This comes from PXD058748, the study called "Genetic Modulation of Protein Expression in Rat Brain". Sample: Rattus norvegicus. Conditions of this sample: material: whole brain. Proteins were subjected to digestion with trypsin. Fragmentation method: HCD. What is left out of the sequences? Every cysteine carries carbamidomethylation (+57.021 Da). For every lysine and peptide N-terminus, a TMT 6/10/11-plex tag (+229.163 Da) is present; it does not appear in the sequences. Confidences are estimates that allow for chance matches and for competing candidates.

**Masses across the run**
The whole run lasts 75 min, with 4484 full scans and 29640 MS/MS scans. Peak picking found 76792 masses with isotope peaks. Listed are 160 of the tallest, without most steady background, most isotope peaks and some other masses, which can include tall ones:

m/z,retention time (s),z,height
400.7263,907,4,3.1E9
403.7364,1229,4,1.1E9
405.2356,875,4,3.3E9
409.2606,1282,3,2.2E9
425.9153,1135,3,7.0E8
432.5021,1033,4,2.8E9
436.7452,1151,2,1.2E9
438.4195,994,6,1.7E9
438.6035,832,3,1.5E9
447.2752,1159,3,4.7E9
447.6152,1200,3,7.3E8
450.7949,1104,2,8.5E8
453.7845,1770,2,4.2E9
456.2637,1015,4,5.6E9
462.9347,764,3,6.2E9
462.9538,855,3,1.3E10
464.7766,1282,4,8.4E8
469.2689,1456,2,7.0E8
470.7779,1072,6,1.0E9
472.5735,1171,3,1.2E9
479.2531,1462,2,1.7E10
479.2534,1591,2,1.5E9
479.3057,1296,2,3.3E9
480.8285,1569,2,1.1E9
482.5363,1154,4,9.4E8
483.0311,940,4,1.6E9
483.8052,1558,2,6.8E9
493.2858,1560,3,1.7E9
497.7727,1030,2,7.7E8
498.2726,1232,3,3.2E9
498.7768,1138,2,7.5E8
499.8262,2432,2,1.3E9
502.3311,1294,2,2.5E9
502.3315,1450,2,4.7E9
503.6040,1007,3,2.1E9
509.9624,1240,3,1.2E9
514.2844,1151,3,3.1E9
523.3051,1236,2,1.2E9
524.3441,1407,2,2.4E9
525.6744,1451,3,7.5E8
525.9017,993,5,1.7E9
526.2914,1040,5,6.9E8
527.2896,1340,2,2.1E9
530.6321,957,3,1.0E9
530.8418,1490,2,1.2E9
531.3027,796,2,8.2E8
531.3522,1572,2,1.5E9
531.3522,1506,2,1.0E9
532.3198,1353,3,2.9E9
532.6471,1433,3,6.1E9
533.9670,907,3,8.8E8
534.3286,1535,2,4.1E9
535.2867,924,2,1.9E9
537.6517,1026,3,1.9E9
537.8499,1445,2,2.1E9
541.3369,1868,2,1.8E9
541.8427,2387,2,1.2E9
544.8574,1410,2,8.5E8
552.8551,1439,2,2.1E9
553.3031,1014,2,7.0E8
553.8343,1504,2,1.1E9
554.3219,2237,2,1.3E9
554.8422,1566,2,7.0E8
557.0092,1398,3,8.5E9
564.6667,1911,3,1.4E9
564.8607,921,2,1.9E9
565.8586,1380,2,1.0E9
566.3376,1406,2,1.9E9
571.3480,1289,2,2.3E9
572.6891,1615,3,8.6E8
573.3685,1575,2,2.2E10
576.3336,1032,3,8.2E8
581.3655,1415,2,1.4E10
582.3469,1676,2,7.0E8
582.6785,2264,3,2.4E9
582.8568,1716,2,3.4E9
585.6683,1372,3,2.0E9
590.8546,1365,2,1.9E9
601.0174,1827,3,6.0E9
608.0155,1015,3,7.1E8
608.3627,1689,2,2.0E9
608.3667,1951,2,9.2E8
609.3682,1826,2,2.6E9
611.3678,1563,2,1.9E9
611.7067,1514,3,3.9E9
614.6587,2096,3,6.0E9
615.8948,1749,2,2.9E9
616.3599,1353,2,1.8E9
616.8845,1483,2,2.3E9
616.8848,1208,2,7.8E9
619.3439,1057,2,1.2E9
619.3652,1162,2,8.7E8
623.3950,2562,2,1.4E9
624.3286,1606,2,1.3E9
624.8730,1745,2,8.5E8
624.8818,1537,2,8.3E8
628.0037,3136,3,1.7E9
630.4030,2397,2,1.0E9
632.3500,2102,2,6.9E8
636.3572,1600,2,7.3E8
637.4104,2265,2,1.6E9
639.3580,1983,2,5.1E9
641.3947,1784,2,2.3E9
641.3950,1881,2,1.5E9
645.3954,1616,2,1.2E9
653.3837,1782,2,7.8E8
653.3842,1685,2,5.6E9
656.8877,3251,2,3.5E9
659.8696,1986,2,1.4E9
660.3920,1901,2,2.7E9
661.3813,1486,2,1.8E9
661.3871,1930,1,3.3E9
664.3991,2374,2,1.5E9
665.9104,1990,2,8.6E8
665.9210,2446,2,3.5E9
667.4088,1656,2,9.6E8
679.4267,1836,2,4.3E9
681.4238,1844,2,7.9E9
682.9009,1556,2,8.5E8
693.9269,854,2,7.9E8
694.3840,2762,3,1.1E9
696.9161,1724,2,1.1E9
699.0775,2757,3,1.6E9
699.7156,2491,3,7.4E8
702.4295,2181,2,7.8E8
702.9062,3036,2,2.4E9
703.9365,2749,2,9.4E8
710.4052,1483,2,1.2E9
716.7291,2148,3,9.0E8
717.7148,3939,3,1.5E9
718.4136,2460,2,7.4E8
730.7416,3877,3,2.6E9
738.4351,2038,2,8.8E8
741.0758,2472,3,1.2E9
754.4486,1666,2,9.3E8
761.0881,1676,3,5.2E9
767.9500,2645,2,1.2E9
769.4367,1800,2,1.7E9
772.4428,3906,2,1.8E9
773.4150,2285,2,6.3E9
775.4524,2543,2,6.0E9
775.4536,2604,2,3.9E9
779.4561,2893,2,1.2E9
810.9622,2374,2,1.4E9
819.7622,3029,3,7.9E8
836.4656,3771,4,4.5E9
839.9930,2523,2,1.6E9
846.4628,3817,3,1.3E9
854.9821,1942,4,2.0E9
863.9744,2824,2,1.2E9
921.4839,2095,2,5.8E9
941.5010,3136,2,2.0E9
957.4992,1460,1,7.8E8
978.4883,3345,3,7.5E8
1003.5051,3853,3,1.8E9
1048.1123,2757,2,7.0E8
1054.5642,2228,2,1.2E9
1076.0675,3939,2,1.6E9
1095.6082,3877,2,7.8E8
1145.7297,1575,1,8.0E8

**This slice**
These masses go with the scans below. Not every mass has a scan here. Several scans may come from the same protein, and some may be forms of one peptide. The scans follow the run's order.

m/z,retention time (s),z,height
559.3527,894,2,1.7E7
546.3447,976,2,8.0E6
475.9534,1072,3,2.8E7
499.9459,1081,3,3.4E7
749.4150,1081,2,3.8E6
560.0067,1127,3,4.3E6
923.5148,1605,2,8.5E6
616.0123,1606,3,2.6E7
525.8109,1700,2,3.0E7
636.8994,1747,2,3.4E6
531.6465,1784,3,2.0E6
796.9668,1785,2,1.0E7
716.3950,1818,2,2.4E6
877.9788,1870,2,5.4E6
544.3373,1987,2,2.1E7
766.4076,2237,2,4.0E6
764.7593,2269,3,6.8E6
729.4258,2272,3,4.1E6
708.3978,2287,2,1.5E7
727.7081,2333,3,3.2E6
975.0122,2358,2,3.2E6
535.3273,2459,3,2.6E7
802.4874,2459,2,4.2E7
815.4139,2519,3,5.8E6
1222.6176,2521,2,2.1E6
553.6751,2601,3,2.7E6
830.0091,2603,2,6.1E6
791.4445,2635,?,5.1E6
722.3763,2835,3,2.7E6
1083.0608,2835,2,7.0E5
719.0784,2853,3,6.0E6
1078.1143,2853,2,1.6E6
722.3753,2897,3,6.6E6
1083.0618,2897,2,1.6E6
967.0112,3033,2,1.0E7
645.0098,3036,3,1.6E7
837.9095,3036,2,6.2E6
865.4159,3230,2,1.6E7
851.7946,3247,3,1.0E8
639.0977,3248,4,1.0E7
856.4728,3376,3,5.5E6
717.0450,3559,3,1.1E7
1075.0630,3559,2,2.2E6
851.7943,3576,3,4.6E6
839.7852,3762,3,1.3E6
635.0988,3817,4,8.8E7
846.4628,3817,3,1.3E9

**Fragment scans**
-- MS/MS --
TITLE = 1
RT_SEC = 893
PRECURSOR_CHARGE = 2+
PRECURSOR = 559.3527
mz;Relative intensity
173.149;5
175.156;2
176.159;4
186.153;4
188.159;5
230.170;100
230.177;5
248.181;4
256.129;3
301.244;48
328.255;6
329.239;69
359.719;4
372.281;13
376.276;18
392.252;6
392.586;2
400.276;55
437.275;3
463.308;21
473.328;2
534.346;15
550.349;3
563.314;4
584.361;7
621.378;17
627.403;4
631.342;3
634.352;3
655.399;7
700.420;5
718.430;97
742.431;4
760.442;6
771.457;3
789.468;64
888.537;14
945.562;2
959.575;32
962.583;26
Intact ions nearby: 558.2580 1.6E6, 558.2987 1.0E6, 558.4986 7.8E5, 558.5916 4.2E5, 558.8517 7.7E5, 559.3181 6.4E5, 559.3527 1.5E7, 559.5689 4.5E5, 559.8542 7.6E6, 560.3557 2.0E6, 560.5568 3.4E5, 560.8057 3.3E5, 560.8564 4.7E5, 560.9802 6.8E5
Potential peptides:
  VAPSASK: 99%
Assigned peaks:
230.170	whole tag
256.129	APS internal
301.244	a(1)
329.239	b(1)
359.719	y(5)^2+
372.281	a(2)
376.276	y(1)
400.276	b(2)
463.308	y(2)
534.346	y(3)
550.349	precursor-H2O^2+
584.361	b(4)
621.378	y(4)
627.403	a(5)
655.399	b(5)
700.420	y(5)-H2O
718.430	y(5)
742.431	b(6)
771.457	y(6)-H2O
789.468	y(6)

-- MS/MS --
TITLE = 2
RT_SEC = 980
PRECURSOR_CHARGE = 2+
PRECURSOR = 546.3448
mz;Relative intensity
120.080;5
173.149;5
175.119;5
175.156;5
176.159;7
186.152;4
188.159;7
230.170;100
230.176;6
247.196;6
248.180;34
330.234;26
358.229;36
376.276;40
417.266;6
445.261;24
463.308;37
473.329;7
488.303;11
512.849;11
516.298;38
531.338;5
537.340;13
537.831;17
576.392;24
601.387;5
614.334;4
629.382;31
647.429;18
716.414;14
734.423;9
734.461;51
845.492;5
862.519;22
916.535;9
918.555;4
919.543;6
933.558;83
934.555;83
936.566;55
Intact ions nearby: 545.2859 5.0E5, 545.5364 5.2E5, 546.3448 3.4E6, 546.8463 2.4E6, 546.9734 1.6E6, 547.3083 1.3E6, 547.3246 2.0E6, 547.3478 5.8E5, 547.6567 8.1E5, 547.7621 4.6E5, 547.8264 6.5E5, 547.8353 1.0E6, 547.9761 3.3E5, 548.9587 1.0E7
Potential peptides:
  AGSAISK: 98%
Assigned peaks:
230.170	whole tag
330.234	a(2)
358.229	b(2)
376.276	y(1)
417.266	a(3)
445.261	b(3)
463.308	y(2)
488.303	a(4)
516.298	b(4)
537.340	precursor-H2O^2+
537.831	precursor-NH3^2+
576.392	y(3)
601.387	a(5)
629.382	b(5)
647.429	y(4)
716.414	b(6)
734.461	y(5)

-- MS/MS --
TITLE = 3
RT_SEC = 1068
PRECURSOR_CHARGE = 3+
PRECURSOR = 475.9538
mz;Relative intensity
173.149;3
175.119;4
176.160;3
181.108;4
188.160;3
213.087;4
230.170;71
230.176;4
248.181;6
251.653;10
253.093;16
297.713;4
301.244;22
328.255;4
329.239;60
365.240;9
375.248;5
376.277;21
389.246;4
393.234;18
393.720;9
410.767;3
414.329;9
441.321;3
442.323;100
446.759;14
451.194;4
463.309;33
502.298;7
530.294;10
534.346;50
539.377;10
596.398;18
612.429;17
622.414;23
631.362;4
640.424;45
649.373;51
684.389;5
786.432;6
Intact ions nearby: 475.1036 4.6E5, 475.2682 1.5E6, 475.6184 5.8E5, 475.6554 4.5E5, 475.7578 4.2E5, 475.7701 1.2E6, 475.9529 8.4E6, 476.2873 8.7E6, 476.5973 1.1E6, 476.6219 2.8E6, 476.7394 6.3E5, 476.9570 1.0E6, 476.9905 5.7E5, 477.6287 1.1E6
Potential peptides:
  VLPTHDASK: 99%
Assigned peaks:
230.170	whole tag
253.093	HD internal
301.244	a(1)
329.239	b(1)
376.277	y(1)
389.246	b(5)^2+
393.720	y(5)^2+
414.329	a(2)
442.323	b(2)
446.759	b(6)^2+
451.194	PTHD internal
463.309	y(2)
534.346	y(3)
539.377	b(3)
612.429	a(4)
622.414	b(4)-H2O
631.362	y(4)-H2O
640.424	b(4)
649.373	y(4)
786.432	y(5)

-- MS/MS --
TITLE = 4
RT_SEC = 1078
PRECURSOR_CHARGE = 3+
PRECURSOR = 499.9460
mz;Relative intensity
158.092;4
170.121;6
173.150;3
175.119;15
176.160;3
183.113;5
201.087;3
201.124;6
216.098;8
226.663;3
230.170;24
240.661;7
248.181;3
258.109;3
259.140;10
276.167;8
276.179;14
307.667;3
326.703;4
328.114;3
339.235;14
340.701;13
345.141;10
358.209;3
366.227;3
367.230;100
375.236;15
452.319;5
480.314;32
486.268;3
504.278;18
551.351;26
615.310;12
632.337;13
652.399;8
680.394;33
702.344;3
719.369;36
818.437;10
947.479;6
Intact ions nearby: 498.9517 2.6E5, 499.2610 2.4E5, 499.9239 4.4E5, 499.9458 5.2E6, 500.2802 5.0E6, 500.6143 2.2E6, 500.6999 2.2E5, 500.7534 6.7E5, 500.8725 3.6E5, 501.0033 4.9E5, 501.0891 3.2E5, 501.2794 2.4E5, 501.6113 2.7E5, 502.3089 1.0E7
Potential peptides:
  HIAEVSQEVTR: 99%
Assigned peaks:
158.092	y(1)-NH3
175.119	y(1)
183.113	VT-H2O internal
201.087	AE internal
201.124	VT internal
216.098	SQ internal
230.170	whole tag
240.661	b(2)^2+
258.109	QE internal
259.140	y(2)-NH3
276.167	y(2)
276.179	b(3)^2+
307.667	y(5)-H2O^2+
339.235	a(1)
340.701	b(4)^2+
345.141	SQE internal
358.209	y(3)-NH3
367.230	b(1)
375.236	y(3)
452.319	a(2)
480.314	b(2)
486.268	y(4)-H2O
504.278	y(4)
551.351	b(3)
615.310	y(5)-NH3
632.337	y(5)
652.399	a(4)
680.394	b(4)
702.344	y(6)-NH3
719.369	y(6)
818.437	y(7)
947.479	y(8)

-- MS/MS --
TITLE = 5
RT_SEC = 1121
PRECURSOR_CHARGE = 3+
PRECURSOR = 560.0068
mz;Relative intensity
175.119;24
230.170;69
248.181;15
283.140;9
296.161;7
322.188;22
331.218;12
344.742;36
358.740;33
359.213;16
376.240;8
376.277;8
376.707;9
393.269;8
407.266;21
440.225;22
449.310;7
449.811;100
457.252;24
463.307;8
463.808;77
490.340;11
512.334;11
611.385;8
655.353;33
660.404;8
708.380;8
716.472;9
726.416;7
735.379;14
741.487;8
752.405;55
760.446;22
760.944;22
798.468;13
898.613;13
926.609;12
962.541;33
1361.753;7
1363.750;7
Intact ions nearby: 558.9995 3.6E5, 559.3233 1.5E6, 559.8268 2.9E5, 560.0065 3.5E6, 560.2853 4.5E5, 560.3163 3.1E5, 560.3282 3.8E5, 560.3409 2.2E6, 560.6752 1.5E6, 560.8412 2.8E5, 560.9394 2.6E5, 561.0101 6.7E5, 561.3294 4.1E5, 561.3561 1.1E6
Potential peptides:
  EKPLPPTPGQR: 99%
Assigned peaks:
175.119	y(1)
230.170	whole tag
283.140	PGQ internal
296.161	PPT internal
331.218	a(1)
358.740	b(2)^2+
359.213	b(1)
376.707	y(7)^2+
407.266	b(3)^2+
440.225	y(4)-NH3
457.252	y(4)
463.808	b(4)^2+
512.334	b(5)^2+
611.385	b(7)^2+
655.353	y(6)
660.404	y(10)^2+
716.472	b(2)
735.379	y(7)-NH3
752.405	y(7)
898.613	a(4)
926.609	b(4)
962.541	y(9)

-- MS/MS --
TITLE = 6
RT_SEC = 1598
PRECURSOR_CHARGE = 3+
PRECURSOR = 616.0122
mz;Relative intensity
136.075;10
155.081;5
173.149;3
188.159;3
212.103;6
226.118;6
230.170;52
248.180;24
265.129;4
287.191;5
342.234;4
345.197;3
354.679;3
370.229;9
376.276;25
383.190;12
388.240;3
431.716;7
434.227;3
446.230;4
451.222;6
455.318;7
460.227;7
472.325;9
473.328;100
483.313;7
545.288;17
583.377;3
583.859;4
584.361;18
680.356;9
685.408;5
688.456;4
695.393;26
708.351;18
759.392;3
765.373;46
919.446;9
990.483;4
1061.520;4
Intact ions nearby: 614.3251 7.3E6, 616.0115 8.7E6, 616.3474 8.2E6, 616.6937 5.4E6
Potential peptides:
  GSGGGYGPGAAALQPK: 99%
Assigned peaks:
136.075	imm(Y)
155.081	GP internal
212.103	GPG internal
226.118	QP internal
230.170	whole tag
287.191	b(1)
376.276	y(1)
455.318	y(2)-H2O
473.328	y(2)
545.288	b(5)
583.377	y(3)-H2O
584.361	y(3)-NH3
680.356	a(6)
708.351	b(6)
765.373	b(7)
919.446	b(9)
990.483	b(10)
1061.520	b(11)

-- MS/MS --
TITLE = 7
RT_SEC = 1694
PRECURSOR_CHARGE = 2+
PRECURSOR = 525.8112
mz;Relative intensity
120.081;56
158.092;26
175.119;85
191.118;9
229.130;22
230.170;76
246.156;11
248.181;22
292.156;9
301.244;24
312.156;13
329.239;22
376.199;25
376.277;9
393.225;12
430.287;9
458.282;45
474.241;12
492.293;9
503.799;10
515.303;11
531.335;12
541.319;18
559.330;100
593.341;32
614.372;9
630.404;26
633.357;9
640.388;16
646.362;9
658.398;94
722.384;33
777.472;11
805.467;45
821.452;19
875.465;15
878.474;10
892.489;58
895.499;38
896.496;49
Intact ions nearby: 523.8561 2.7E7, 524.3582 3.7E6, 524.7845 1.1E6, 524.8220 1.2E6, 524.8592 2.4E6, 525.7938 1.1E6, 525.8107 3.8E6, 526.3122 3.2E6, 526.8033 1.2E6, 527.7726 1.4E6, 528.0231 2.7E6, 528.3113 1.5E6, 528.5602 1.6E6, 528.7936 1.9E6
Potential peptides:
  VETVFAR: 99%
Assigned peaks:
120.081	imm(F)
158.092	y(1)-NH3
175.119	y(1)
229.130	y(2)-NH3
230.170	whole tag
246.156	y(2)
301.244	a(1)
329.239	b(1)
376.199	y(3)-NH3
393.225	y(3)
430.287	a(2)
458.282	b(2)
492.293	y(4)
531.335	a(3)
541.319	b(3)-H2O
559.330	b(3)
593.341	y(5)
630.404	a(4)
640.388	b(4)-H2O
658.398	b(4)
722.384	y(6)
777.472	a(5)
805.467	b(5)

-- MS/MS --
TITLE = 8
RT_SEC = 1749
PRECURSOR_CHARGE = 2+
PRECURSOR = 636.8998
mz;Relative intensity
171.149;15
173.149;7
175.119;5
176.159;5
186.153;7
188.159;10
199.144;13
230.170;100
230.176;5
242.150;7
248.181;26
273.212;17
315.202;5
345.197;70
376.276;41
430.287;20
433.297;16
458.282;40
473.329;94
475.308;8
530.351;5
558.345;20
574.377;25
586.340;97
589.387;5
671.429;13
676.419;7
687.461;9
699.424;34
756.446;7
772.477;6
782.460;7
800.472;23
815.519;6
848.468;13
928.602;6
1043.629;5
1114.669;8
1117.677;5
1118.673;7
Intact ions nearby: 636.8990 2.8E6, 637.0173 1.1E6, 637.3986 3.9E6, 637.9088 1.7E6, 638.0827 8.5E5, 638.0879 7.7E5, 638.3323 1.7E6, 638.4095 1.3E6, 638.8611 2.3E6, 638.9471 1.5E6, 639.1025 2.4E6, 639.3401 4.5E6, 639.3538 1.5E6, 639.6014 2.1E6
Potential peptides:
  DLQITPK: 99%
Assigned peaks:
230.170	whole tag
242.150	LQ internal
345.197	b(1)
376.276	y(1)
430.287	a(2)
458.282	b(2)
473.329	y(2)
558.345	a(3)
574.377	y(3)
586.340	b(3)
671.429	a(4)
687.461	y(4)
699.424	b(4)
772.477	a(5)
782.460	b(5)-H2O
800.472	b(5)
815.519	y(5)
928.602	y(6)

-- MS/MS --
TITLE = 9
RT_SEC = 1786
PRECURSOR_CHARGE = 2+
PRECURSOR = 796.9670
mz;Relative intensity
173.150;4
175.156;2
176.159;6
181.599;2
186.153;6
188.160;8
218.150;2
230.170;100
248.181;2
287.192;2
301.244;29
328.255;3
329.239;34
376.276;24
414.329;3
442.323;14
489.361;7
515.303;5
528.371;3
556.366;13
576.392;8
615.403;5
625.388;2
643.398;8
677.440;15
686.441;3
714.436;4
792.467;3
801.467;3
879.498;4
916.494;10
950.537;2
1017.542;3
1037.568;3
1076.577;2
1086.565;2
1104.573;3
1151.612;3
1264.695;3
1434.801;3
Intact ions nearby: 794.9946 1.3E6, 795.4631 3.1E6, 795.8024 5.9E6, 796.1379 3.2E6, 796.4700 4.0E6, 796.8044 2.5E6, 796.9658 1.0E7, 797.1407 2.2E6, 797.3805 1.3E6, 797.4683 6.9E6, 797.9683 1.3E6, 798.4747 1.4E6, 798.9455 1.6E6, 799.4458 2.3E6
Potential peptides:
  VLNSASDTSLK: 99%
Assigned peaks:
230.170	whole tag
301.244	a(1)
329.239	b(1)
376.276	y(1)
414.329	a(2)
442.323	b(2)
489.361	y(2)
528.371	a(3)
556.366	b(3)
576.392	y(3)
615.403	a(4)
625.388	b(4)-H2O
643.398	b(4)
677.440	y(4)
686.441	a(5)
714.436	b(5)
792.467	y(5)
801.467	b(6)
879.498	y(6)
916.494	b(7)
950.537	y(7)
1017.542	b(8)
1037.568	y(8)
1076.577	a(9)
1086.565	b(9)-H2O
1104.573	b(9)
1151.612	y(9)
1264.695	y(10)

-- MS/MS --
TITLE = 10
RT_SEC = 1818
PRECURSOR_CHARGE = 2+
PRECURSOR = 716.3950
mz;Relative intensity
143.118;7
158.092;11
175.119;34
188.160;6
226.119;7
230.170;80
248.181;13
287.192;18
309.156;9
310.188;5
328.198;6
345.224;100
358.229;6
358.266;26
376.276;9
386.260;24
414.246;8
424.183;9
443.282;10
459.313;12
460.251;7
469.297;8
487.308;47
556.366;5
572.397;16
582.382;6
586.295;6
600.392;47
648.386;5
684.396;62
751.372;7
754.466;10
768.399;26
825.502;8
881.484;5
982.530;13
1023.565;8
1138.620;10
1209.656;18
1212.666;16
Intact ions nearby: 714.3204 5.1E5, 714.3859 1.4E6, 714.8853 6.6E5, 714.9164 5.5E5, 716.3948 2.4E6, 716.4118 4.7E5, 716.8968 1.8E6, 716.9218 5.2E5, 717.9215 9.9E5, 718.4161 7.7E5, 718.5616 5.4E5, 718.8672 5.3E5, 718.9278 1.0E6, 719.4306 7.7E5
Potential peptides:
  GVTLPGAM(ox)DGIR: 99%
Assigned peaks:
158.092	y(1)-NH3
175.119	y(1)
226.119	PGA internal
230.170	whole tag
287.192	b(1)
328.198	y(3)-NH3
345.224	y(3)
358.266	a(2)
386.260	b(2)
459.313	a(3)
460.251	y(4)
469.297	b(3)-H2O
487.308	b(3)
572.397	a(4)
582.382	b(4)-H2O
600.392	b(4)
684.396	precursor-CH4SO^2+
754.466	b(6)
768.399	y(8)-CH4SO
825.502	b(7)
881.484	y(9)-CH4SO
982.530	y(10)-CH4SO
1023.565	b(9)-CH4SO

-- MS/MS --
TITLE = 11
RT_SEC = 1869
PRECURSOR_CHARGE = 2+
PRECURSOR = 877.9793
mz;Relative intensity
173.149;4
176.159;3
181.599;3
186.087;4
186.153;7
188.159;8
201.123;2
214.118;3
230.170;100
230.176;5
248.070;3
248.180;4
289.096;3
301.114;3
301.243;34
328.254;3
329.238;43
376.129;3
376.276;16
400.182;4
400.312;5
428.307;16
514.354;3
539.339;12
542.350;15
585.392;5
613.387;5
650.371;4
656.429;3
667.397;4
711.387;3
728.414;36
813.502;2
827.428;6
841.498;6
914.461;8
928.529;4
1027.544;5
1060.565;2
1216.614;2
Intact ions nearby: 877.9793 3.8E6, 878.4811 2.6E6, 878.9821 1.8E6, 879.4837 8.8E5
Potential peptides:
  VVNADISCQYK: 99%
Assigned peaks:
186.087	NA internal
201.123	IS internal
214.118	VN internal
230.170	whole tag
248.070	SC internal
289.096	CQ internal
301.114	NAD internal
301.243	a(1)
329.238	b(1)
376.129	SCQ internal
376.276	y(1)
400.182	VNAD internal
400.312	a(2)
428.307	b(2)
514.354	a(3)
539.339	y(2)
542.350	b(3)
585.392	a(4)
613.387	b(4)
650.371	y(3)-NH3
667.397	y(3)
711.387	b(5)-NH3
728.414	b(5)
813.502	a(6)
827.428	y(4)
841.498	b(6)
914.461	y(5)
928.529	b(7)
1027.544	y(6)
1216.614	b(9)

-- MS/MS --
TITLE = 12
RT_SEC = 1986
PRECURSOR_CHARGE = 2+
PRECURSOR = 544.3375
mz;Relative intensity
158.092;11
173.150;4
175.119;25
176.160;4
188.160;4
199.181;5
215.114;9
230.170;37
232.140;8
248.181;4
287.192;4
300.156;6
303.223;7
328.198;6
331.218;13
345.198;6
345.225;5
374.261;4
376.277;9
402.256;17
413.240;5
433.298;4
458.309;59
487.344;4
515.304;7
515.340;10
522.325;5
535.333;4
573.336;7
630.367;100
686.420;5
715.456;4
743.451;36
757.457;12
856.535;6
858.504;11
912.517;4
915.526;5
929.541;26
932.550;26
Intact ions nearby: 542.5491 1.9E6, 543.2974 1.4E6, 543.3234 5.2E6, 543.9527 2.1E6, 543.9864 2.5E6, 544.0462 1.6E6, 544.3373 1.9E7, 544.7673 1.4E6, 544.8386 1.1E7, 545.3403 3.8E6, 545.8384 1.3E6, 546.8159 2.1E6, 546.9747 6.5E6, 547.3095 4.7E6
Potential peptides:
  TAIDLIGR: 95%
  TALDLLGR: 5%
Assigned peaks for the leading candidate:
158.092	y(1)-NH3
175.119	y(1)
215.114	y(2)-NH3
230.170	whole tag
232.140	y(2)
300.156	AID internal
303.223	a(1)
328.198	y(3)-NH3
331.218	b(1)
345.225	y(3)
374.261	a(2)
402.256	b(2)
413.240	AIDL internal
458.309	y(4)
487.344	a(3)
515.340	b(3)
535.333	precursor-H2O^2+
573.336	y(5)
630.367	b(4)
686.420	y(6)
715.456	a(5)
743.451	b(5)
757.457	y(7)
856.535	b(6)

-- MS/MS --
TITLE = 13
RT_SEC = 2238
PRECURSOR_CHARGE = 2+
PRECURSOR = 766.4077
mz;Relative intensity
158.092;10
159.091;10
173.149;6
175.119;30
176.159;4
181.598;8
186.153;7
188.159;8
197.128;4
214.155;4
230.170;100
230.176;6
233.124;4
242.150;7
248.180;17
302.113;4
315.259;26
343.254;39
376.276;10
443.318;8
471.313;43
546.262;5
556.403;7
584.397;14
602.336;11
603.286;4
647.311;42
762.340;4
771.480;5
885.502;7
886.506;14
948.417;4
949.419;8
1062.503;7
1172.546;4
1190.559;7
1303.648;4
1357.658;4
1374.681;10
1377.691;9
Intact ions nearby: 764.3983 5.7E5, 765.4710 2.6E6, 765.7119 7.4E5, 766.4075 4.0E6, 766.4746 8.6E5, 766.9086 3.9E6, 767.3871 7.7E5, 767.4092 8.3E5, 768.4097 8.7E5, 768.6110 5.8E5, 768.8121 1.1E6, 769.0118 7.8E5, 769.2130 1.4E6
Potential peptides:
  LQIWDTGGQER: 99%
Assigned peaks:
158.092	y(1)-NH3
159.091	imm(W)
175.119	y(1)
214.155	QI-CO internal
230.170	whole tag
242.150	QI internal
302.113	WD internal
315.259	a(1)
343.254	b(1)
443.318	a(2)
471.313	b(2)
546.262	y(5)
556.403	a(3)
584.397	b(3)
647.311	y(6)
762.340	y(7)
885.502	b(5)
948.417	y(8)

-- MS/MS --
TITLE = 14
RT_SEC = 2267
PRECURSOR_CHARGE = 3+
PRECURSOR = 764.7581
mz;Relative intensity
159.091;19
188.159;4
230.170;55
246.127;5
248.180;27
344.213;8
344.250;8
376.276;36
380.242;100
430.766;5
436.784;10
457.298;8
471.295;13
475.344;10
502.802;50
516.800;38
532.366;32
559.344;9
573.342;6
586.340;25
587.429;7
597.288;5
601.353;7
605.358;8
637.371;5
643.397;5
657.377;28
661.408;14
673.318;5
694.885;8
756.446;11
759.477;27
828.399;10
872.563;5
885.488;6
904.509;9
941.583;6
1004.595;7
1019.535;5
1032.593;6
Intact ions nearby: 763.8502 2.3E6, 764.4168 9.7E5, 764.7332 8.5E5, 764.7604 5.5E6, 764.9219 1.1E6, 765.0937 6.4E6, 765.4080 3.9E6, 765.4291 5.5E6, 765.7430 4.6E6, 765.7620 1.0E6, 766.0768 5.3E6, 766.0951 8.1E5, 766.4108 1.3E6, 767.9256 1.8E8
Potential peptides:
  KGDICIQDGWEGVK: 99%
Assigned peaks:
159.091	imm(W)
230.170	whole tag
376.276	y(1)
380.242	b(3)^2+
436.784	b(4)^2+
475.344	y(2)
516.800	b(5)^2+
532.366	y(3)
573.342	b(6)^2+
587.429	b(1)
637.371	b(7)^2+
643.397	y(4)-H2O
661.408	y(4)
694.885	b(8)^2+
759.477	b(3)
872.563	b(4)
904.509	y(6)
1004.595	a(5)
1019.535	y(7)
1032.593	b(5)

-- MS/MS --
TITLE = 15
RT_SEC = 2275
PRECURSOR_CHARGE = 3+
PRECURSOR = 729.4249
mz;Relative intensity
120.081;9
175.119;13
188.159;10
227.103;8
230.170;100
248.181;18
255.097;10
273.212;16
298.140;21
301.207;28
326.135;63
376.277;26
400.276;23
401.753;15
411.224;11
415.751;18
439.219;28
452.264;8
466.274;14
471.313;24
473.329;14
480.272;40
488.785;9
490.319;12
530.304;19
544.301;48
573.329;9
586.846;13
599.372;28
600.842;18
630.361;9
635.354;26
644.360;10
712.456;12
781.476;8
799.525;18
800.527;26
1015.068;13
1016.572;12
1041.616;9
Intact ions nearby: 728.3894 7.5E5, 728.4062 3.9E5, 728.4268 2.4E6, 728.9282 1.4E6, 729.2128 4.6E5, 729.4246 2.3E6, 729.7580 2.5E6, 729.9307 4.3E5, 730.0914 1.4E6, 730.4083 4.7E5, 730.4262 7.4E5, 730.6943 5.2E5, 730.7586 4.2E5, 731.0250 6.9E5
Potential peptides:
  AVAQLSLELEKEQNR: 99%
Assigned peaks:
175.119	y(1)
230.170	whole tag
273.212	a(1)
301.207	b(1)
400.276	b(2)
452.264	y(5)^2+
471.313	b(3)
573.329	y(7)^2+
599.372	b(4)
712.456	b(5)
781.476	b(6)-H2O
1041.616	b(8)

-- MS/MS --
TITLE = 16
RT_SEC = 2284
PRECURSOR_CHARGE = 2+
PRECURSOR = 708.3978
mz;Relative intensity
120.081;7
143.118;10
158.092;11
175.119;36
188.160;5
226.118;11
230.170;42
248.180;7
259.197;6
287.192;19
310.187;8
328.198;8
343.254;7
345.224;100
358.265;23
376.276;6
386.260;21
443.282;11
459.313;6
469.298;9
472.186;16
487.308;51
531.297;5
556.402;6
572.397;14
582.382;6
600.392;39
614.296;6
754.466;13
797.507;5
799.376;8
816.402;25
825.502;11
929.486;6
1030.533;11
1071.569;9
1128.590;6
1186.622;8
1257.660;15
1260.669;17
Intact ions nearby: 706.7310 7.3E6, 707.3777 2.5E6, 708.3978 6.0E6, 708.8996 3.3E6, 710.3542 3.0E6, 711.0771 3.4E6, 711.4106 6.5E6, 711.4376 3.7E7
Against scan 10, this peptide measures about 15.99 Da lighter. Recurring here: that scan's b(1), b(2), b(3), b(4), b(6), b(7), y(1) and y(3).
Potential peptides:
  GVTLPGAMDGIR: 99%
Assigned peaks:
158.092	y(1)-NH3
175.119	y(1)
226.118	PGA internal
230.170	whole tag
259.197	a(1)
287.192	b(1)
328.198	y(3)-NH3
345.224	y(3)
358.265	a(2)
386.260	b(2)
459.313	a(3)
469.298	b(3)-H2O
472.186	PGAMD internal
487.308	b(3)
572.397	a(4)
582.382	b(4)-H2O
600.392	b(4)
754.466	b(6)
797.507	a(7)
799.376	y(8)-NH3
816.402	y(8)
825.502	b(7)
929.486	y(9)
1030.533	y(10)
1071.569	b(9)
1128.590	b(10)

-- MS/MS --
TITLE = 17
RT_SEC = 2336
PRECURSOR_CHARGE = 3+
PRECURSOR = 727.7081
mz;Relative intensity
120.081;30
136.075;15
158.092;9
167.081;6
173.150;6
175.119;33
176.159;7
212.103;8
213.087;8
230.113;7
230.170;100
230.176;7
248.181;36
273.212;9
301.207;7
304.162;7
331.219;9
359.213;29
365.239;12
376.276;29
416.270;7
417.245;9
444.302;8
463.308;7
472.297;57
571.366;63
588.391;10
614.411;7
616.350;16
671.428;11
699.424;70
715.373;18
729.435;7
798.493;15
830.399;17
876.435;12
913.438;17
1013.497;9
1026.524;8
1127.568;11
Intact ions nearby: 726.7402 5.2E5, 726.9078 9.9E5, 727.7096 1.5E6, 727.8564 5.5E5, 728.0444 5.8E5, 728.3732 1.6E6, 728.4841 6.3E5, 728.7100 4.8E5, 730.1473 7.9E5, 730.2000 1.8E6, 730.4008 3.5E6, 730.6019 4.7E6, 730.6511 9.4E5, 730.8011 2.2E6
Potential peptides:
  ELVQVQTLM(ox)DNM(ox)TLER: 99%
Assigned peaks:
158.092	y(1)-NH3
175.119	y(1)
212.103	QT-H2O internal
230.113	QT internal
230.170	whole tag
304.162	y(2)
331.219	a(1)
359.213	b(1)
417.245	y(3)
444.302	a(2)
472.297	b(2)
571.366	b(3)
671.428	a(4)
699.424	b(4)
715.373	y(6)-CH4SO
798.493	b(5)
830.399	y(7)-CH4SO

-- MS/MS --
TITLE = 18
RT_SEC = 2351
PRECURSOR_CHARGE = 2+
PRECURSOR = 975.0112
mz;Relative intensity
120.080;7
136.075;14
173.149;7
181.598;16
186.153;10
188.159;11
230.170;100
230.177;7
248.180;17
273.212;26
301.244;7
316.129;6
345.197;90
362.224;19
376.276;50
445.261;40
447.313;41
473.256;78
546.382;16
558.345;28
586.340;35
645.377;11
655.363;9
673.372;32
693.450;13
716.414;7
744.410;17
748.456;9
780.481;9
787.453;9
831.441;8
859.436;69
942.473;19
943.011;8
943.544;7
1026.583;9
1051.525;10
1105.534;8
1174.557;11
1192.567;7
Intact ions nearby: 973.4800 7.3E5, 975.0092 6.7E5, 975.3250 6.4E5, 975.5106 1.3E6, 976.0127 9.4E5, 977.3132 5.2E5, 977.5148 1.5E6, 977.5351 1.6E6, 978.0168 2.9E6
Potential peptides:
  DQLSADM(ox)YSFVAK: 99%
Assigned peaks:
120.080	imm(F)
136.075	imm(Y)
230.170	whole tag
345.197	b(1)
376.276	y(1)
445.261	a(2)
447.313	y(2)
473.256	b(2)
546.382	y(3)
558.345	a(3)
586.340	b(3)
645.377	a(4)
655.363	b(4)-H2O
673.372	b(4)
693.450	y(4)
716.414	a(5)
744.410	b(5)
780.481	y(5)
831.441	a(6)
859.436	b(6)
942.473	b(7)-CH4SO
943.011	precursor-CH4SO^2+
943.544	y(6)
1026.583	y(7)-CH4SO
1105.534	b(8)-CH4SO
1192.567	b(9)-CH4SO

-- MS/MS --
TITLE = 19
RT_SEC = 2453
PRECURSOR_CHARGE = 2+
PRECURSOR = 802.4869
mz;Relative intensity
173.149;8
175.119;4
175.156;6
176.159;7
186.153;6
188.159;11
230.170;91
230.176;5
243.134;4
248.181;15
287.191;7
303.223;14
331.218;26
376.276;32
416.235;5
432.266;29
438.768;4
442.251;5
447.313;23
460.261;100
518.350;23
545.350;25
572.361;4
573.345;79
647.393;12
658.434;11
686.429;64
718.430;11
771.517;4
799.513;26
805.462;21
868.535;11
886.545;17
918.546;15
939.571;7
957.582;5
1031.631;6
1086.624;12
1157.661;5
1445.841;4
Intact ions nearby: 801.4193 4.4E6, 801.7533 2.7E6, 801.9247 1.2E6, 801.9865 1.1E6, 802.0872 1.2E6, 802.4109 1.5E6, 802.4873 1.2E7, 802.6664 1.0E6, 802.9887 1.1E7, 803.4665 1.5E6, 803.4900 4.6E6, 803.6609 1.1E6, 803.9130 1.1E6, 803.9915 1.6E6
Potential peptides:
  TELLLSAEAAK: 99%
Assigned peaks:
230.170	whole tag
243.134	EL internal
303.223	a(1)
331.218	b(1)
376.276	y(1)
432.266	a(2)
442.251	b(2)-H2O
447.313	y(2)
460.261	b(2)
518.350	y(3)
545.350	a(3)
573.345	b(3)
647.393	y(4)
658.434	a(4)
686.429	b(4)
718.430	y(5)
771.517	a(5)
799.513	b(5)
805.462	y(6)
868.535	b(6)-H2O
886.545	b(6)
918.546	y(7)
939.571	b(7)-H2O
957.582	b(7)
1031.631	y(8)
1086.624	b(8)
1157.661	b(9)

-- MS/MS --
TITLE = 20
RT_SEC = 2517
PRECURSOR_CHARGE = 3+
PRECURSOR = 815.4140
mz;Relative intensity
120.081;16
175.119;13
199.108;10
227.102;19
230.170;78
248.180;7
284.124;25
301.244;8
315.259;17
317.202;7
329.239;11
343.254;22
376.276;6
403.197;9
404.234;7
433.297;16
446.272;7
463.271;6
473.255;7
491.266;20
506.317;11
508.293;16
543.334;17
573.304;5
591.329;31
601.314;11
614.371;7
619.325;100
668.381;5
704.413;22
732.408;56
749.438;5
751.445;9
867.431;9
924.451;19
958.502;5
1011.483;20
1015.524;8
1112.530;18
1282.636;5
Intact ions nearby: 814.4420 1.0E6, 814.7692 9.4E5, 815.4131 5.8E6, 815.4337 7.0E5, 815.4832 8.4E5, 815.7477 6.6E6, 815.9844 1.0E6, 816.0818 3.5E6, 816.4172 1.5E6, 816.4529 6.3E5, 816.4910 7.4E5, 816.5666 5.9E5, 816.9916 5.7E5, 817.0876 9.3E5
Potential peptides:
  SSSQIPEGFGLTSGGSNYSLAR: 99%
Assigned peaks:
120.081	imm(F)
175.119	y(1)
199.108	PE-CO internal
227.102	PE internal
230.170	whole tag
284.124	PEG internal
317.202	b(1)
404.234	b(2)
446.272	y(4)
463.271	a(3)
473.255	b(3)-H2O
491.266	b(3)
591.329	y(5)-H2O
601.314	b(4)-H2O
619.325	b(4)
704.413	a(5)
732.408	b(5)
867.431	y(8)
924.451	y(9)
958.502	b(7)
1011.483	y(10)
1015.524	b(8)
1112.530	y(11)
1282.636	y(13)

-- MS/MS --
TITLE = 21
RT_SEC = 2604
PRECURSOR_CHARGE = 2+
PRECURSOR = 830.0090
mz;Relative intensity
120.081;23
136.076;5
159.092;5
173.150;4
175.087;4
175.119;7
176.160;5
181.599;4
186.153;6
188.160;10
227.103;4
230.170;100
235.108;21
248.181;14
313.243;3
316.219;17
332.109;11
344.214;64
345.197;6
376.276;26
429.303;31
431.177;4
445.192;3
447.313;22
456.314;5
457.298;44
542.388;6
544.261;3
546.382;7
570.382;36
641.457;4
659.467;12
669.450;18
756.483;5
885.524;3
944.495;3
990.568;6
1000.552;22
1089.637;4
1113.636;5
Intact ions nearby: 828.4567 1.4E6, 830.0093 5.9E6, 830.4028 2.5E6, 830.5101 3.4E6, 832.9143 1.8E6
Potential peptides:
  NILVSEDLVAK: 99%
Assigned peaks:
230.170	whole tag
316.219	a(1)
332.109	SED internal
344.214	b(1)
376.276	y(1)
429.303	a(2)
431.177	VSED internal
445.192	SEDL internal
447.313	y(2)
457.298	b(2)
542.388	a(3)
546.382	y(3)
570.382	b(3)
641.457	y(4)-H2O
659.467	y(4)
669.450	b(4)
756.483	b(5)
885.524	b(6)
990.568	y(7)
1000.552	b(7)
1089.637	y(8)
1113.636	b(8)

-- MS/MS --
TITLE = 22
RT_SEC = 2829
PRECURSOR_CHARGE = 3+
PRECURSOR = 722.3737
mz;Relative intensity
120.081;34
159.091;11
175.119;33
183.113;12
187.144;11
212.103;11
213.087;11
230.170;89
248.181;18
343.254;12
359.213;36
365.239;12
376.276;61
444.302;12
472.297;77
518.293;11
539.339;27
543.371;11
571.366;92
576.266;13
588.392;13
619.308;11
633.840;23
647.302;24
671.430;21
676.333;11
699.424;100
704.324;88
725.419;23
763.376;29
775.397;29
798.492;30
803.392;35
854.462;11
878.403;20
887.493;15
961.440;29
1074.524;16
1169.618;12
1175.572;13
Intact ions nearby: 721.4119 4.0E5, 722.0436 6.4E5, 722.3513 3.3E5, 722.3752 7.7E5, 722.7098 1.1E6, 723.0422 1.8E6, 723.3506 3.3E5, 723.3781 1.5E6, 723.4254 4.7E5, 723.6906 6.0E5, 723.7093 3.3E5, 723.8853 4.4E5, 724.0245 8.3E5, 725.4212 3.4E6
Against scan 17, this peptide measures about 16.00 Da lighter. Shared peaks include scan 17's b(1), b(2), b(3), b(4), b(5) and y(1).
Potential peptides:
  ELVQVQTLM(ox)DNMTLER: 99%
Assigned peaks:
175.119	y(1)
230.170	whole tag
359.213	b(1)
444.302	a(2)
472.297	b(2)
518.293	y(4)
543.371	a(3)
571.366	b(3)
671.430	a(4)
699.424	b(4)
763.376	y(6)
798.492	b(5)
878.403	y(7)
961.440	y(8)-CH4SO
1074.524	y(9)-CH4SO
1175.572	y(10)-CH4SO

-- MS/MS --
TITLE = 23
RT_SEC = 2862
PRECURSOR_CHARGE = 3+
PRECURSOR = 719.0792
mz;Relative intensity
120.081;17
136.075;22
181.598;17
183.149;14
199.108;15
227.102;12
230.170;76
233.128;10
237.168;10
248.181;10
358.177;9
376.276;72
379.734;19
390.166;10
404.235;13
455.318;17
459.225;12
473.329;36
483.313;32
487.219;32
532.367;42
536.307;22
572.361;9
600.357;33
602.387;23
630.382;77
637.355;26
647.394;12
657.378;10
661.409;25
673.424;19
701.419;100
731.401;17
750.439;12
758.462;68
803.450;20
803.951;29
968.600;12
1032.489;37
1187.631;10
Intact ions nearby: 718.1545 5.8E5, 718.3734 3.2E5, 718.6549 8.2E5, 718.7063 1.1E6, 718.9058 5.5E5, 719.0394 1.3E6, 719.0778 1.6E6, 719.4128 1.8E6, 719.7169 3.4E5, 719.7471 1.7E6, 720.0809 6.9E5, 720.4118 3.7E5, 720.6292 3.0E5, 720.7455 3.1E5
Potential peptides:
  GPVFAPPYEPLPEGVK: 99%
Assigned peaks:
120.081	imm(F)
136.075	imm(Y)
199.108	EP-CO internal
227.102	EP internal
230.170	whole tag
358.177	PPY internal
376.276	y(1)
379.734	y(5)^2+
390.166	PYE internal
455.318	a(3)
483.313	b(3)
487.219	PPYE internal
532.367	y(3)
602.387	a(4)
630.382	b(4)
661.409	y(4)
673.424	a(5)
701.419	b(5)
758.462	y(5)
968.600	y(7)
1187.631	b(9)

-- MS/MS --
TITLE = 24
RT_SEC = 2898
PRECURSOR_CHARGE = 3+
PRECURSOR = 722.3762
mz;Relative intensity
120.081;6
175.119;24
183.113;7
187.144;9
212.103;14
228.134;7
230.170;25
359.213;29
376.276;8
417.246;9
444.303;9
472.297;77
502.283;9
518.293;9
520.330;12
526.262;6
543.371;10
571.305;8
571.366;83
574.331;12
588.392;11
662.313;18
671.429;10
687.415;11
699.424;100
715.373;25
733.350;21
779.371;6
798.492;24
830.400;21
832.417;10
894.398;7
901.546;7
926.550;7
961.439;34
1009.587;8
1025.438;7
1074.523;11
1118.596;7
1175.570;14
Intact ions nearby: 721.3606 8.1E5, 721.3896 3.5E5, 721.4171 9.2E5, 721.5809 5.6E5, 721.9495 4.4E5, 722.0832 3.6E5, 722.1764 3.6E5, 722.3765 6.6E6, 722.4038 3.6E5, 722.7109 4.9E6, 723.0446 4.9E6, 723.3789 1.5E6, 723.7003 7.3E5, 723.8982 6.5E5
The same precursor as scan 22. A modification may sit on another residue here, which would move the fragments between the two sites. Recurring here: scan 22's b(1), b(2), b(3), b(4), b(5), y(1) and y(4).
Potential peptides:
  ELVQVQTLMDNM(ox)TLER: 99%
Assigned peaks:
175.119	y(1)
228.134	VQ internal
230.170	whole tag
359.213	b(1)
417.246	y(3)
444.303	a(2)
472.297	b(2)
518.293	y(4)
543.371	a(3)
571.366	b(3)
671.429	a(4)
699.424	b(4)
715.373	y(6)-CH4SO
779.371	y(6)
798.492	b(5)
830.400	y(7)-CH4SO
894.398	y(7)
926.550	b(6)
961.439	y(8)-CH4SO
1009.587	b(7)-H2O
1025.438	y(8)
1074.523	y(9)-CH4SO
1175.570	y(10)-CH4SO

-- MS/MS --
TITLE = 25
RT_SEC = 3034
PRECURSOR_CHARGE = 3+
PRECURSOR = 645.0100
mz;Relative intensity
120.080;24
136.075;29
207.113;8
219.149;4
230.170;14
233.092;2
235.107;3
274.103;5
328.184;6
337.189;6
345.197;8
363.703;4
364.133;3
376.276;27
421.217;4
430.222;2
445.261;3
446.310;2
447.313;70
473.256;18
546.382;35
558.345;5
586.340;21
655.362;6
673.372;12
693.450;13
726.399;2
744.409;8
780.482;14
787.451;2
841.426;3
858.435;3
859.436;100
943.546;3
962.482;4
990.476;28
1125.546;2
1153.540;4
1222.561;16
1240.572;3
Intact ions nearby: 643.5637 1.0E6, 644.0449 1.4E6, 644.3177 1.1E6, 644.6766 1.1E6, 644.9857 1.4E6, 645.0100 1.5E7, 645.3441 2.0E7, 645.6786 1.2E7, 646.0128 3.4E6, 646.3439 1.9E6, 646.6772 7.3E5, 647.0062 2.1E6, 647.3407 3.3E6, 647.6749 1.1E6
Compared with scan 18, this peptide measures about 16.00 Da lighter. Recurring here: that scan's b(5), b(6), y(1), y(2), y(3), y(4), y(5) and y(6).
Potential peptides:
  DQLSADMYSFVAK: 99%
Assigned peaks:
120.080	imm(F)
136.075	imm(Y)
207.113	SF-CO internal
230.170	whole tag
235.107	SF internal
274.103	SAD internal
345.197	b(1)
376.276	y(1)
445.261	a(2)
447.313	y(2)
473.256	b(2)
546.382	y(3)
558.345	a(3)
586.340	b(3)
655.362	b(4)-H2O
673.372	b(4)
693.450	y(4)
726.399	b(5)-H2O
744.409	b(5)
780.482	y(5)
841.426	b(6)-H2O
859.436	b(6)
943.546	y(6)
962.482	a(7)
990.476	b(7)
1125.546	a(8)
1153.540	b(8)
1222.561	b(9)-H2O
1240.572	b(9)

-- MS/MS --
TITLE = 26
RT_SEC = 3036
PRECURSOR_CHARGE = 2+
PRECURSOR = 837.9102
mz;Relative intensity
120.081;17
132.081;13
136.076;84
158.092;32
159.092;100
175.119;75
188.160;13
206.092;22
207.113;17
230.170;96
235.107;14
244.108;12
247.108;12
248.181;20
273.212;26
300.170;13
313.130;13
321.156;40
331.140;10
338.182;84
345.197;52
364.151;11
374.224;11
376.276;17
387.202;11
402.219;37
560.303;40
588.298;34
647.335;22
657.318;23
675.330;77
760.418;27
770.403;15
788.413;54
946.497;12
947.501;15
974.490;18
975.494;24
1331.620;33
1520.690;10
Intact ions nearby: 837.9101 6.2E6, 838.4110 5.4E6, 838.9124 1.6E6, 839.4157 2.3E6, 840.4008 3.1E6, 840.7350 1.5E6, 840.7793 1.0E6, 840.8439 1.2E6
Potential peptides:
  DGWSLWYAEYR: 99%
Assigned peaks:
136.076	imm(Y)
158.092	y(1)-NH3
159.092	imm(W)
175.119	y(1)
207.113	YA-CO internal
230.170	whole tag
235.107	YA internal
244.108	GW internal
300.170	LW internal
313.130	GWS-H2O internal
321.156	y(2)-NH3
331.140	GWS internal
338.182	y(2)
345.197	b(1)
364.151	YAE internal
374.224	a(2)
387.202	WSL internal
402.219	b(2)
560.303	a(3)
588.298	b(3)
647.335	a(4)
657.318	b(4)-H2O
675.330	b(4)
760.418	a(5)
770.403	b(5)-H2O
788.413	b(5)
946.497	a(6)
974.490	b(6)

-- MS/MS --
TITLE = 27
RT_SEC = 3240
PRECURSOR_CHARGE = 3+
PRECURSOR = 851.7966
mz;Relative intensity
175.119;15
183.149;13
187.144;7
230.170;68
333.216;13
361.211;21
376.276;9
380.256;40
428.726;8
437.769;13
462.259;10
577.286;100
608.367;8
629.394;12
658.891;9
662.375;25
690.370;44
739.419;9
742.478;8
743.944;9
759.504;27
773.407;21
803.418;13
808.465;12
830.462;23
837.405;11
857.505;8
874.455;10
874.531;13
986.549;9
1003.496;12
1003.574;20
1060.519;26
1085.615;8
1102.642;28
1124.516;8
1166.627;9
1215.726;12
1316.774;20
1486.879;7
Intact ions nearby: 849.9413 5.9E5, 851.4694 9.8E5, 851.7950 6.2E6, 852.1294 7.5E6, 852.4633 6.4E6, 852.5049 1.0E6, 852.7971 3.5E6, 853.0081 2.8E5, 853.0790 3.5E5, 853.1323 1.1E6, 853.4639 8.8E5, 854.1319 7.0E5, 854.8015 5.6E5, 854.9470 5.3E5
Potential peptides:
  MTDIM(ox)TEGITIVEDINKR: 99%
Assigned peaks:
175.119	y(1)
230.170	whole tag
333.216	a(1)
361.211	b(1)
380.256	y(4)^2+
437.769	y(5)^2+
462.259	b(2)
577.286	b(3)
608.367	y(8)^2+
629.394	y(3)-NH3
658.891	y(9)^2+
662.375	a(4)
690.370	b(4)
742.478	y(4)-NH3
743.944	y(11)^2+
759.504	y(4)
773.407	b(5)-CH4SO
808.465	y(12)^2+
830.462	precursor-CH4SO^3+
837.405	b(5)
857.505	y(5)-NH3
874.455	b(6)-CH4SO
874.531	y(5)
986.549	y(6)-NH3
1003.496	b(7)-CH4SO
1003.574	y(6)
1060.519	b(8)-CH4SO
1085.615	y(7)-NH3
1102.642	y(7)
1124.516	b(8)
1215.726	y(8)
1316.774	y(9)
1486.879	y(11)

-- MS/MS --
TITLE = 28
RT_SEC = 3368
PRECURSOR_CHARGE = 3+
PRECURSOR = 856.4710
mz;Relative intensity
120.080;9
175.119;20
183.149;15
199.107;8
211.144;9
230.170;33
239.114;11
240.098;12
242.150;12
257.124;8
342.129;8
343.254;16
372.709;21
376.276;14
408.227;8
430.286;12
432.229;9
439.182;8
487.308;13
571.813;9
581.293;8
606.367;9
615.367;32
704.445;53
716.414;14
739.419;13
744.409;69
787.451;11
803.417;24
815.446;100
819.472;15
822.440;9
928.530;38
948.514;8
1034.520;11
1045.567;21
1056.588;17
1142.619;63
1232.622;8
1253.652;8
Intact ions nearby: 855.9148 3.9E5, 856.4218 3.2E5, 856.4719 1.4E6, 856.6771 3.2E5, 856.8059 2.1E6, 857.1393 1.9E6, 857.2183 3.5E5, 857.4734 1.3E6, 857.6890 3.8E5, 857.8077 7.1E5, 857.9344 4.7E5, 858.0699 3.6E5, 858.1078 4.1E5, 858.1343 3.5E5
Potential peptides:
  ISGQEAIQQLQPPEDGLFLVR: 99%
Assigned peaks:
120.080	imm(F)
175.119	y(1)
230.170	whole tag
242.150	IQ internal
257.124	QQ internal
342.129	PED internal
343.254	b(1)
430.286	b(2)
439.182	PPED internal
487.308	b(3)
571.813	y(10)^2+
615.367	b(4)
704.445	y(6)
716.414	a(5)
744.409	b(5)
787.451	a(6)
815.446	b(6)
819.472	y(7)
928.530	b(7)
948.514	y(8)
1045.567	y(9)
1056.588	b(8)
1142.619	y(10)
1253.652	y(11)-NH3

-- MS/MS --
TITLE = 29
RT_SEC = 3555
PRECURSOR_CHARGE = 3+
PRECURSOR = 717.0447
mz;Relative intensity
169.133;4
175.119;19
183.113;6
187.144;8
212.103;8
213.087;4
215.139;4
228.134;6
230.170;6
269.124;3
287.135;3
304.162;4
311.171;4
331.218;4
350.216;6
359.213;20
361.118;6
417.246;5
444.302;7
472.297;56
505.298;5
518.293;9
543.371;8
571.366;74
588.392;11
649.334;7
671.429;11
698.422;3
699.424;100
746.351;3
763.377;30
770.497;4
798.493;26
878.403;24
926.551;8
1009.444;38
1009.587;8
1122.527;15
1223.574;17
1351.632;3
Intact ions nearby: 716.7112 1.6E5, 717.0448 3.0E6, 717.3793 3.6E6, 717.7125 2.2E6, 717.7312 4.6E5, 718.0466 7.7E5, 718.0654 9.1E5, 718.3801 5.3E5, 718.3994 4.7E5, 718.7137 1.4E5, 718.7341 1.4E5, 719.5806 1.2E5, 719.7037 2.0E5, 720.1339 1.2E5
Against scan 22, the neutral mass is about 15.99 Da lighter. The peaks in common include that scan's b(2), b(3), b(4), b(5), y(1), y(4), y(6) and y(7).
Potential peptides:
  ELVQVQTLMDNMTLER: 99%
Assigned peaks:
175.119	y(1)
187.144	TL-CO internal
215.139	TL internal
228.134	VQ internal
230.170	whole tag
287.135	y(2)-NH3
304.162	y(2)
331.218	a(1)
359.213	b(1)
361.118	MDN internal
417.246	y(3)
444.302	a(2)
472.297	b(2)
518.293	y(4)
543.371	a(3)
571.366	b(3)
649.334	y(5)
671.429	a(4)
699.424	b(4)
746.351	y(6)-NH3
763.377	y(6)
770.497	a(5)
798.493	b(5)
878.403	y(7)
926.551	b(6)
1009.444	y(8)
1009.587	b(7)-H2O
1122.527	y(9)
1223.574	y(10)
1351.632	y(11)

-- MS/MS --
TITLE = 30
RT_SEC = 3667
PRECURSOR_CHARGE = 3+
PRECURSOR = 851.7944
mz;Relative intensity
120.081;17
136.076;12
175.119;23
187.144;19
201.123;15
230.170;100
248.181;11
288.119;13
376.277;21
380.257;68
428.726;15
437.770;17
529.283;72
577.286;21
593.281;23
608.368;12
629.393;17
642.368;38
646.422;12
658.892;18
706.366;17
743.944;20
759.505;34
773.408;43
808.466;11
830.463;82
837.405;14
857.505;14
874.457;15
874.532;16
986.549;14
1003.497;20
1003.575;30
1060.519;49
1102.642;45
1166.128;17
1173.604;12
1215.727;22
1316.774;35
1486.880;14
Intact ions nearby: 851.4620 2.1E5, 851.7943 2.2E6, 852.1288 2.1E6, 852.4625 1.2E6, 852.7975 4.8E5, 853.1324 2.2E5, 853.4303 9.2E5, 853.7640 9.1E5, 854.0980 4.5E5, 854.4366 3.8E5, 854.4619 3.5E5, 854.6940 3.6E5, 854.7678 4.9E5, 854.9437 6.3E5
The same precursor as scan 27, but 7 min later. A modification may sit on another residue here, which would move the fragments between the two sites. Shared peaks include scan 27's y(7), y(8), y(8)^2+, y(9), y(9)^2+, y(11), y(11)^2+ and y(12)^2+.
Potential peptides:
  M(ox)TDIMTEGITIVEDINKR: 98%
Assigned peaks:
175.119	y(1)
230.170	whole tag
288.119	TEG internal
380.257	y(4)^2+
437.770	y(5)^2+
529.283	b(3)-CH4SO
593.281	b(3)
608.368	y(8)^2+
629.393	y(3)-NH3
642.368	b(4)-CH4SO
646.422	y(3)
658.892	y(9)^2+
706.366	b(4)
743.944	y(11)^2+
759.505	y(4)
773.408	b(5)-CH4SO
808.466	y(12)^2+
830.463	precursor-CH4SO^3+
837.405	b(5)
857.505	y(5)-NH3
874.457	b(6)-CH4SO
874.532	y(5)
986.549	y(6)-NH3
1003.497	b(7)-CH4SO
1003.575	y(6)
1060.519	b(8)-CH4SO
1102.642	y(7)
1173.604	b(9)-CH4SO
1215.727	y(8)
1316.774	y(9)
1486.880	y(11)

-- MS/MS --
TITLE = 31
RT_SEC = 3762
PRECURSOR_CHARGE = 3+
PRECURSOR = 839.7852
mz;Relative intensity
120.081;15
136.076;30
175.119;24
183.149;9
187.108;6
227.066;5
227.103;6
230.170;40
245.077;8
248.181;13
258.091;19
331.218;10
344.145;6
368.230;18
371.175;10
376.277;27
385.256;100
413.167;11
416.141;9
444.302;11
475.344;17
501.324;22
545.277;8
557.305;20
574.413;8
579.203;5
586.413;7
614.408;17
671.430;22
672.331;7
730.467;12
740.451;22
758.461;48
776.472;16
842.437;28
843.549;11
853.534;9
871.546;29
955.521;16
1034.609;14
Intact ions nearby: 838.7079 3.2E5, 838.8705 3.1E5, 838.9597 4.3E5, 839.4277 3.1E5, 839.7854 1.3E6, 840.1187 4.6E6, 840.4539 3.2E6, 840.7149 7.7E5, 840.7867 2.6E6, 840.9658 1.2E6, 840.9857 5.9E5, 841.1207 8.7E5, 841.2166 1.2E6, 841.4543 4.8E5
Potential peptides:
  TLGLGSLYGENDLLGLDGDPLR: 99%
Assigned peaks:
136.076	imm(Y)
175.119	y(1)
230.170	whole tag
331.218	b(1)
368.230	y(3)-NH3
385.256	y(3)
416.141	GEND internal
444.302	b(2)
501.324	b(3)
557.305	y(5)
586.413	a(4)
614.408	b(4)
671.430	b(5)
672.331	y(6)
730.467	a(6)
740.451	b(6)-H2O
758.461	b(6)
842.437	y(8)
843.549	a(7)
853.534	b(7)-H2O
871.546	b(7)
955.521	y(9)
1034.609	b(8)

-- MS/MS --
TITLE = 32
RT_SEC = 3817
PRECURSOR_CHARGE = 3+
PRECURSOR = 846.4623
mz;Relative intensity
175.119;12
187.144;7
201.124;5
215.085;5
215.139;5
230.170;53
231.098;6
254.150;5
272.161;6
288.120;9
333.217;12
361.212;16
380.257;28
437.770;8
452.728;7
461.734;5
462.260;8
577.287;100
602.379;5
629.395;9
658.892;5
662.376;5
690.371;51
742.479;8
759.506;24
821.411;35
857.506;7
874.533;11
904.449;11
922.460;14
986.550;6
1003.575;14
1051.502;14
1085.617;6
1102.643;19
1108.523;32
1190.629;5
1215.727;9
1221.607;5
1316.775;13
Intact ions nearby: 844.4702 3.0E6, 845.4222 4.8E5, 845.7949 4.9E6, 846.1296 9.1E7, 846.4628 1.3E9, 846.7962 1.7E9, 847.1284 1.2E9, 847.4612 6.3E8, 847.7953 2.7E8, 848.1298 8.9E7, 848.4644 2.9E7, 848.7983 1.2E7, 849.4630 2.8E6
Compared with scan 30, the neutral mass is about 16.00 Da lighter. Recurring here: that scan's y(4)^2+, y(5), y(5)^2+, y(6), y(7), y(8), y(9) and y(9)^2+. Moved by the same mass: scan 30's b(3) to 577.287, b(4) to 690.371, b(5) to 821.411.
Potential peptides:
  MTDIMTEGITIVEDINKR: 99%
Assigned peaks:
175.119	y(1)
187.144	IT-CO internal
215.139	IT internal
230.170	whole tag
231.098	TE internal
254.150	GIT-H2O internal
272.161	GIT internal
288.120	TEG internal
333.217	a(1)
361.212	b(1)
380.257	y(4)^2+
437.770	y(5)^2+
462.260	b(2)
577.287	b(3)
629.395	y(3)-NH3
658.892	y(9)^2+
662.376	a(4)
690.371	b(4)
742.479	y(4)-NH3
759.506	y(4)
821.411	b(5)
857.506	y(5)-NH3
874.533	y(5)
904.449	b(6)-H2O
922.460	b(6)
986.550	y(6)-NH3
1003.575	y(6)
1051.502	b(7)
1085.617	y(7)-NH3
1102.643	y(7)
1108.523	b(8)
1215.727	y(8)
1221.607	b(9)
1316.775	y(9)

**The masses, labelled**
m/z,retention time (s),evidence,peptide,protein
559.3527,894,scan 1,VAPSASK,Arhgap44
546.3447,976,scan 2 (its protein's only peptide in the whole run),AGSAISK,Neil3 (rests on one peptide)
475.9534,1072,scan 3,VLPTHDASK,Flna
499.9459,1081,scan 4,HIAEVSQEVTR,Stxbp1
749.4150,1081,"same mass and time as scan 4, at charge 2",HIAEVSQEVTR,Stxbp1
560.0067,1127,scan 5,EKPLPPTPGQR,Wipf2
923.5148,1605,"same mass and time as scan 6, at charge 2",GSGGGYGPGAAALQPK,Wipf2
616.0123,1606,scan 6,GSGGGYGPGAAALQPK,Wipf2
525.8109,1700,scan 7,VETVFAR,Inpp5j
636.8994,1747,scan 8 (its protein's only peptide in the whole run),DLQITPK,Dstyk (rests on one peptide)
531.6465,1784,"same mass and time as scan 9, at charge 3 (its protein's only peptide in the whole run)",VLNSASDTSLK,Psd2 (rests on one peptide)
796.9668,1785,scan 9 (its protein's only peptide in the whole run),VLNSASDTSLK,Psd2 (rests on one peptide)
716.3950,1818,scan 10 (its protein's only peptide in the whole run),GVTLPGAM(ox)DGIR,Slc6a3 (rests on one peptide)
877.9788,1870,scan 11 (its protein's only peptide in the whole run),VVNADISCQYK,Pam (rests on one peptide)
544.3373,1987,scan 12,TAIDLIGR,Wdr7 (or a close relative)
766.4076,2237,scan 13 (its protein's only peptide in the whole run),LQIWDTGGQER,Rab7b (rests on one peptide)
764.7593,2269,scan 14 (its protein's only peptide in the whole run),KGDICIQDGWEGVK,Rab39a (rests on one peptide)
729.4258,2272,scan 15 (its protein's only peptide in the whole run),AVAQLSLELEKEQNR,Ccdc127 (rests on one peptide)
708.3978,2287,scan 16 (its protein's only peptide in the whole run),GVTLPGAMDGIR,Slc6a3 (rests on one peptide)
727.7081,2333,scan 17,ELVQVQTLM(ox)DNM(ox)TLER,Eea1
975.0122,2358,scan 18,DQLSADM(ox)YSFVAK,Arhgap44
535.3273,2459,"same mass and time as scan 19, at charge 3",TELLLSAEAAK,Eea1
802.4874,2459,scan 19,TELLLSAEAAK,Eea1
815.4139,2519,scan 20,SSSQIPEGFGLTSGGSNYSLAR,Wdr7
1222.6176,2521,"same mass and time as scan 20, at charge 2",SSSQIPEGFGLTSGGSNYSLAR,Wdr7
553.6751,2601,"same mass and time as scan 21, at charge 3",NILVSEDLVAK,Matk
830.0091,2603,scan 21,NILVSEDLVAK,Matk
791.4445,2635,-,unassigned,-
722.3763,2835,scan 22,ELVQVQTLM(ox)DNMTLER,Eea1
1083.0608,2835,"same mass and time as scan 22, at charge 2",ELVQVQTLM(ox)DNMTLER,Eea1
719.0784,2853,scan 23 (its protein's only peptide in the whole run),GPVFAPPYEPLPEGVK,Top1 (rests on one peptide)
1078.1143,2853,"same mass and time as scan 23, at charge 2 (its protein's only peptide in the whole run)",GPVFAPPYEPLPEGVK,Top1 (rests on one peptide)
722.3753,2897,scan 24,ELVQVQTLMDNM(ox)TLER,Eea1
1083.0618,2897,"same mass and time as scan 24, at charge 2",ELVQVQTLMDNM(ox)TLER,Eea1
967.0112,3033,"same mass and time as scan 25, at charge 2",DQLSADMYSFVAK,Arhgap44
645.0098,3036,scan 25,DQLSADMYSFVAK,Arhgap44
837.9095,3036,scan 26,DGWSLWYAEYR,Eef1g
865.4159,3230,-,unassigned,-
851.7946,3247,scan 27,MTDIM(ox)TEGITIVEDINKR,Stxbp1
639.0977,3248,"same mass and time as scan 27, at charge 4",MTDIM(ox)TEGITIVEDINKR,Stxbp1
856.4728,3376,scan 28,ISGQEAIQQLQPPEDGLFLVR,Matk
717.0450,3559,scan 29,ELVQVQTLMDNMTLER,Eea1
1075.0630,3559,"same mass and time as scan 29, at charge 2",ELVQVQTLMDNMTLER,Eea1
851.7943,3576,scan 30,M(ox)TDIMTEGITIVEDINKR,Stxbp1
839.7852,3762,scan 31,TLGLGSLYGENDLLGLDGDPLR,Arhgef11
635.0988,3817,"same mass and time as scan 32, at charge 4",MTDIMTEGITIVEDINKR,Stxbp1
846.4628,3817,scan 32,MTDIMTEGITIVEDINKR,Stxbp1

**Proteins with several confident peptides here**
- Scans 1, 18 and 25: 2 peptides of Rho GTPase-activating protein 44 (Arhgap44, F1LQX4). These scans cover residues 195-207 and 292-298 of its 814 residues.
- Scans 4, 27, 30 and 32: 2 peptides of Syntaxin-binding protein 1 (Stxbp1, P61765). These scans cover residues 47-64 and 295-305 of its 594 residues.
- Scans 5 and 6: 2 peptides of WAS/WASL interacting protein family, member 2 (Wipf2, D3ZUD3). These scans cover residues 69-84 and 206-216 of its 440 residues.
- Scans 12 and 20: 2 peptides of WD repeat-containing protein 7 (Wdr7, Q9ERH3). These scans cover residues 1150-1171 and 1198-1205 of its 1488 residues. 1 of the peptides could also come from a close relative.
- Scans 17, 19, 22, 24 and 29: 2 peptides of Early endosome antigen 1 (Eea1, A0A8I6AIN6). These scans cover residues 376-391 and 795-805 of its 1558 residues.
- Scans 21 and 28: 2 peptides of Megakaryocyte-associated tyrosine-protein kinase (Matk, P41243). These scans cover residues 86-106 and 316-326 of its 467 residues.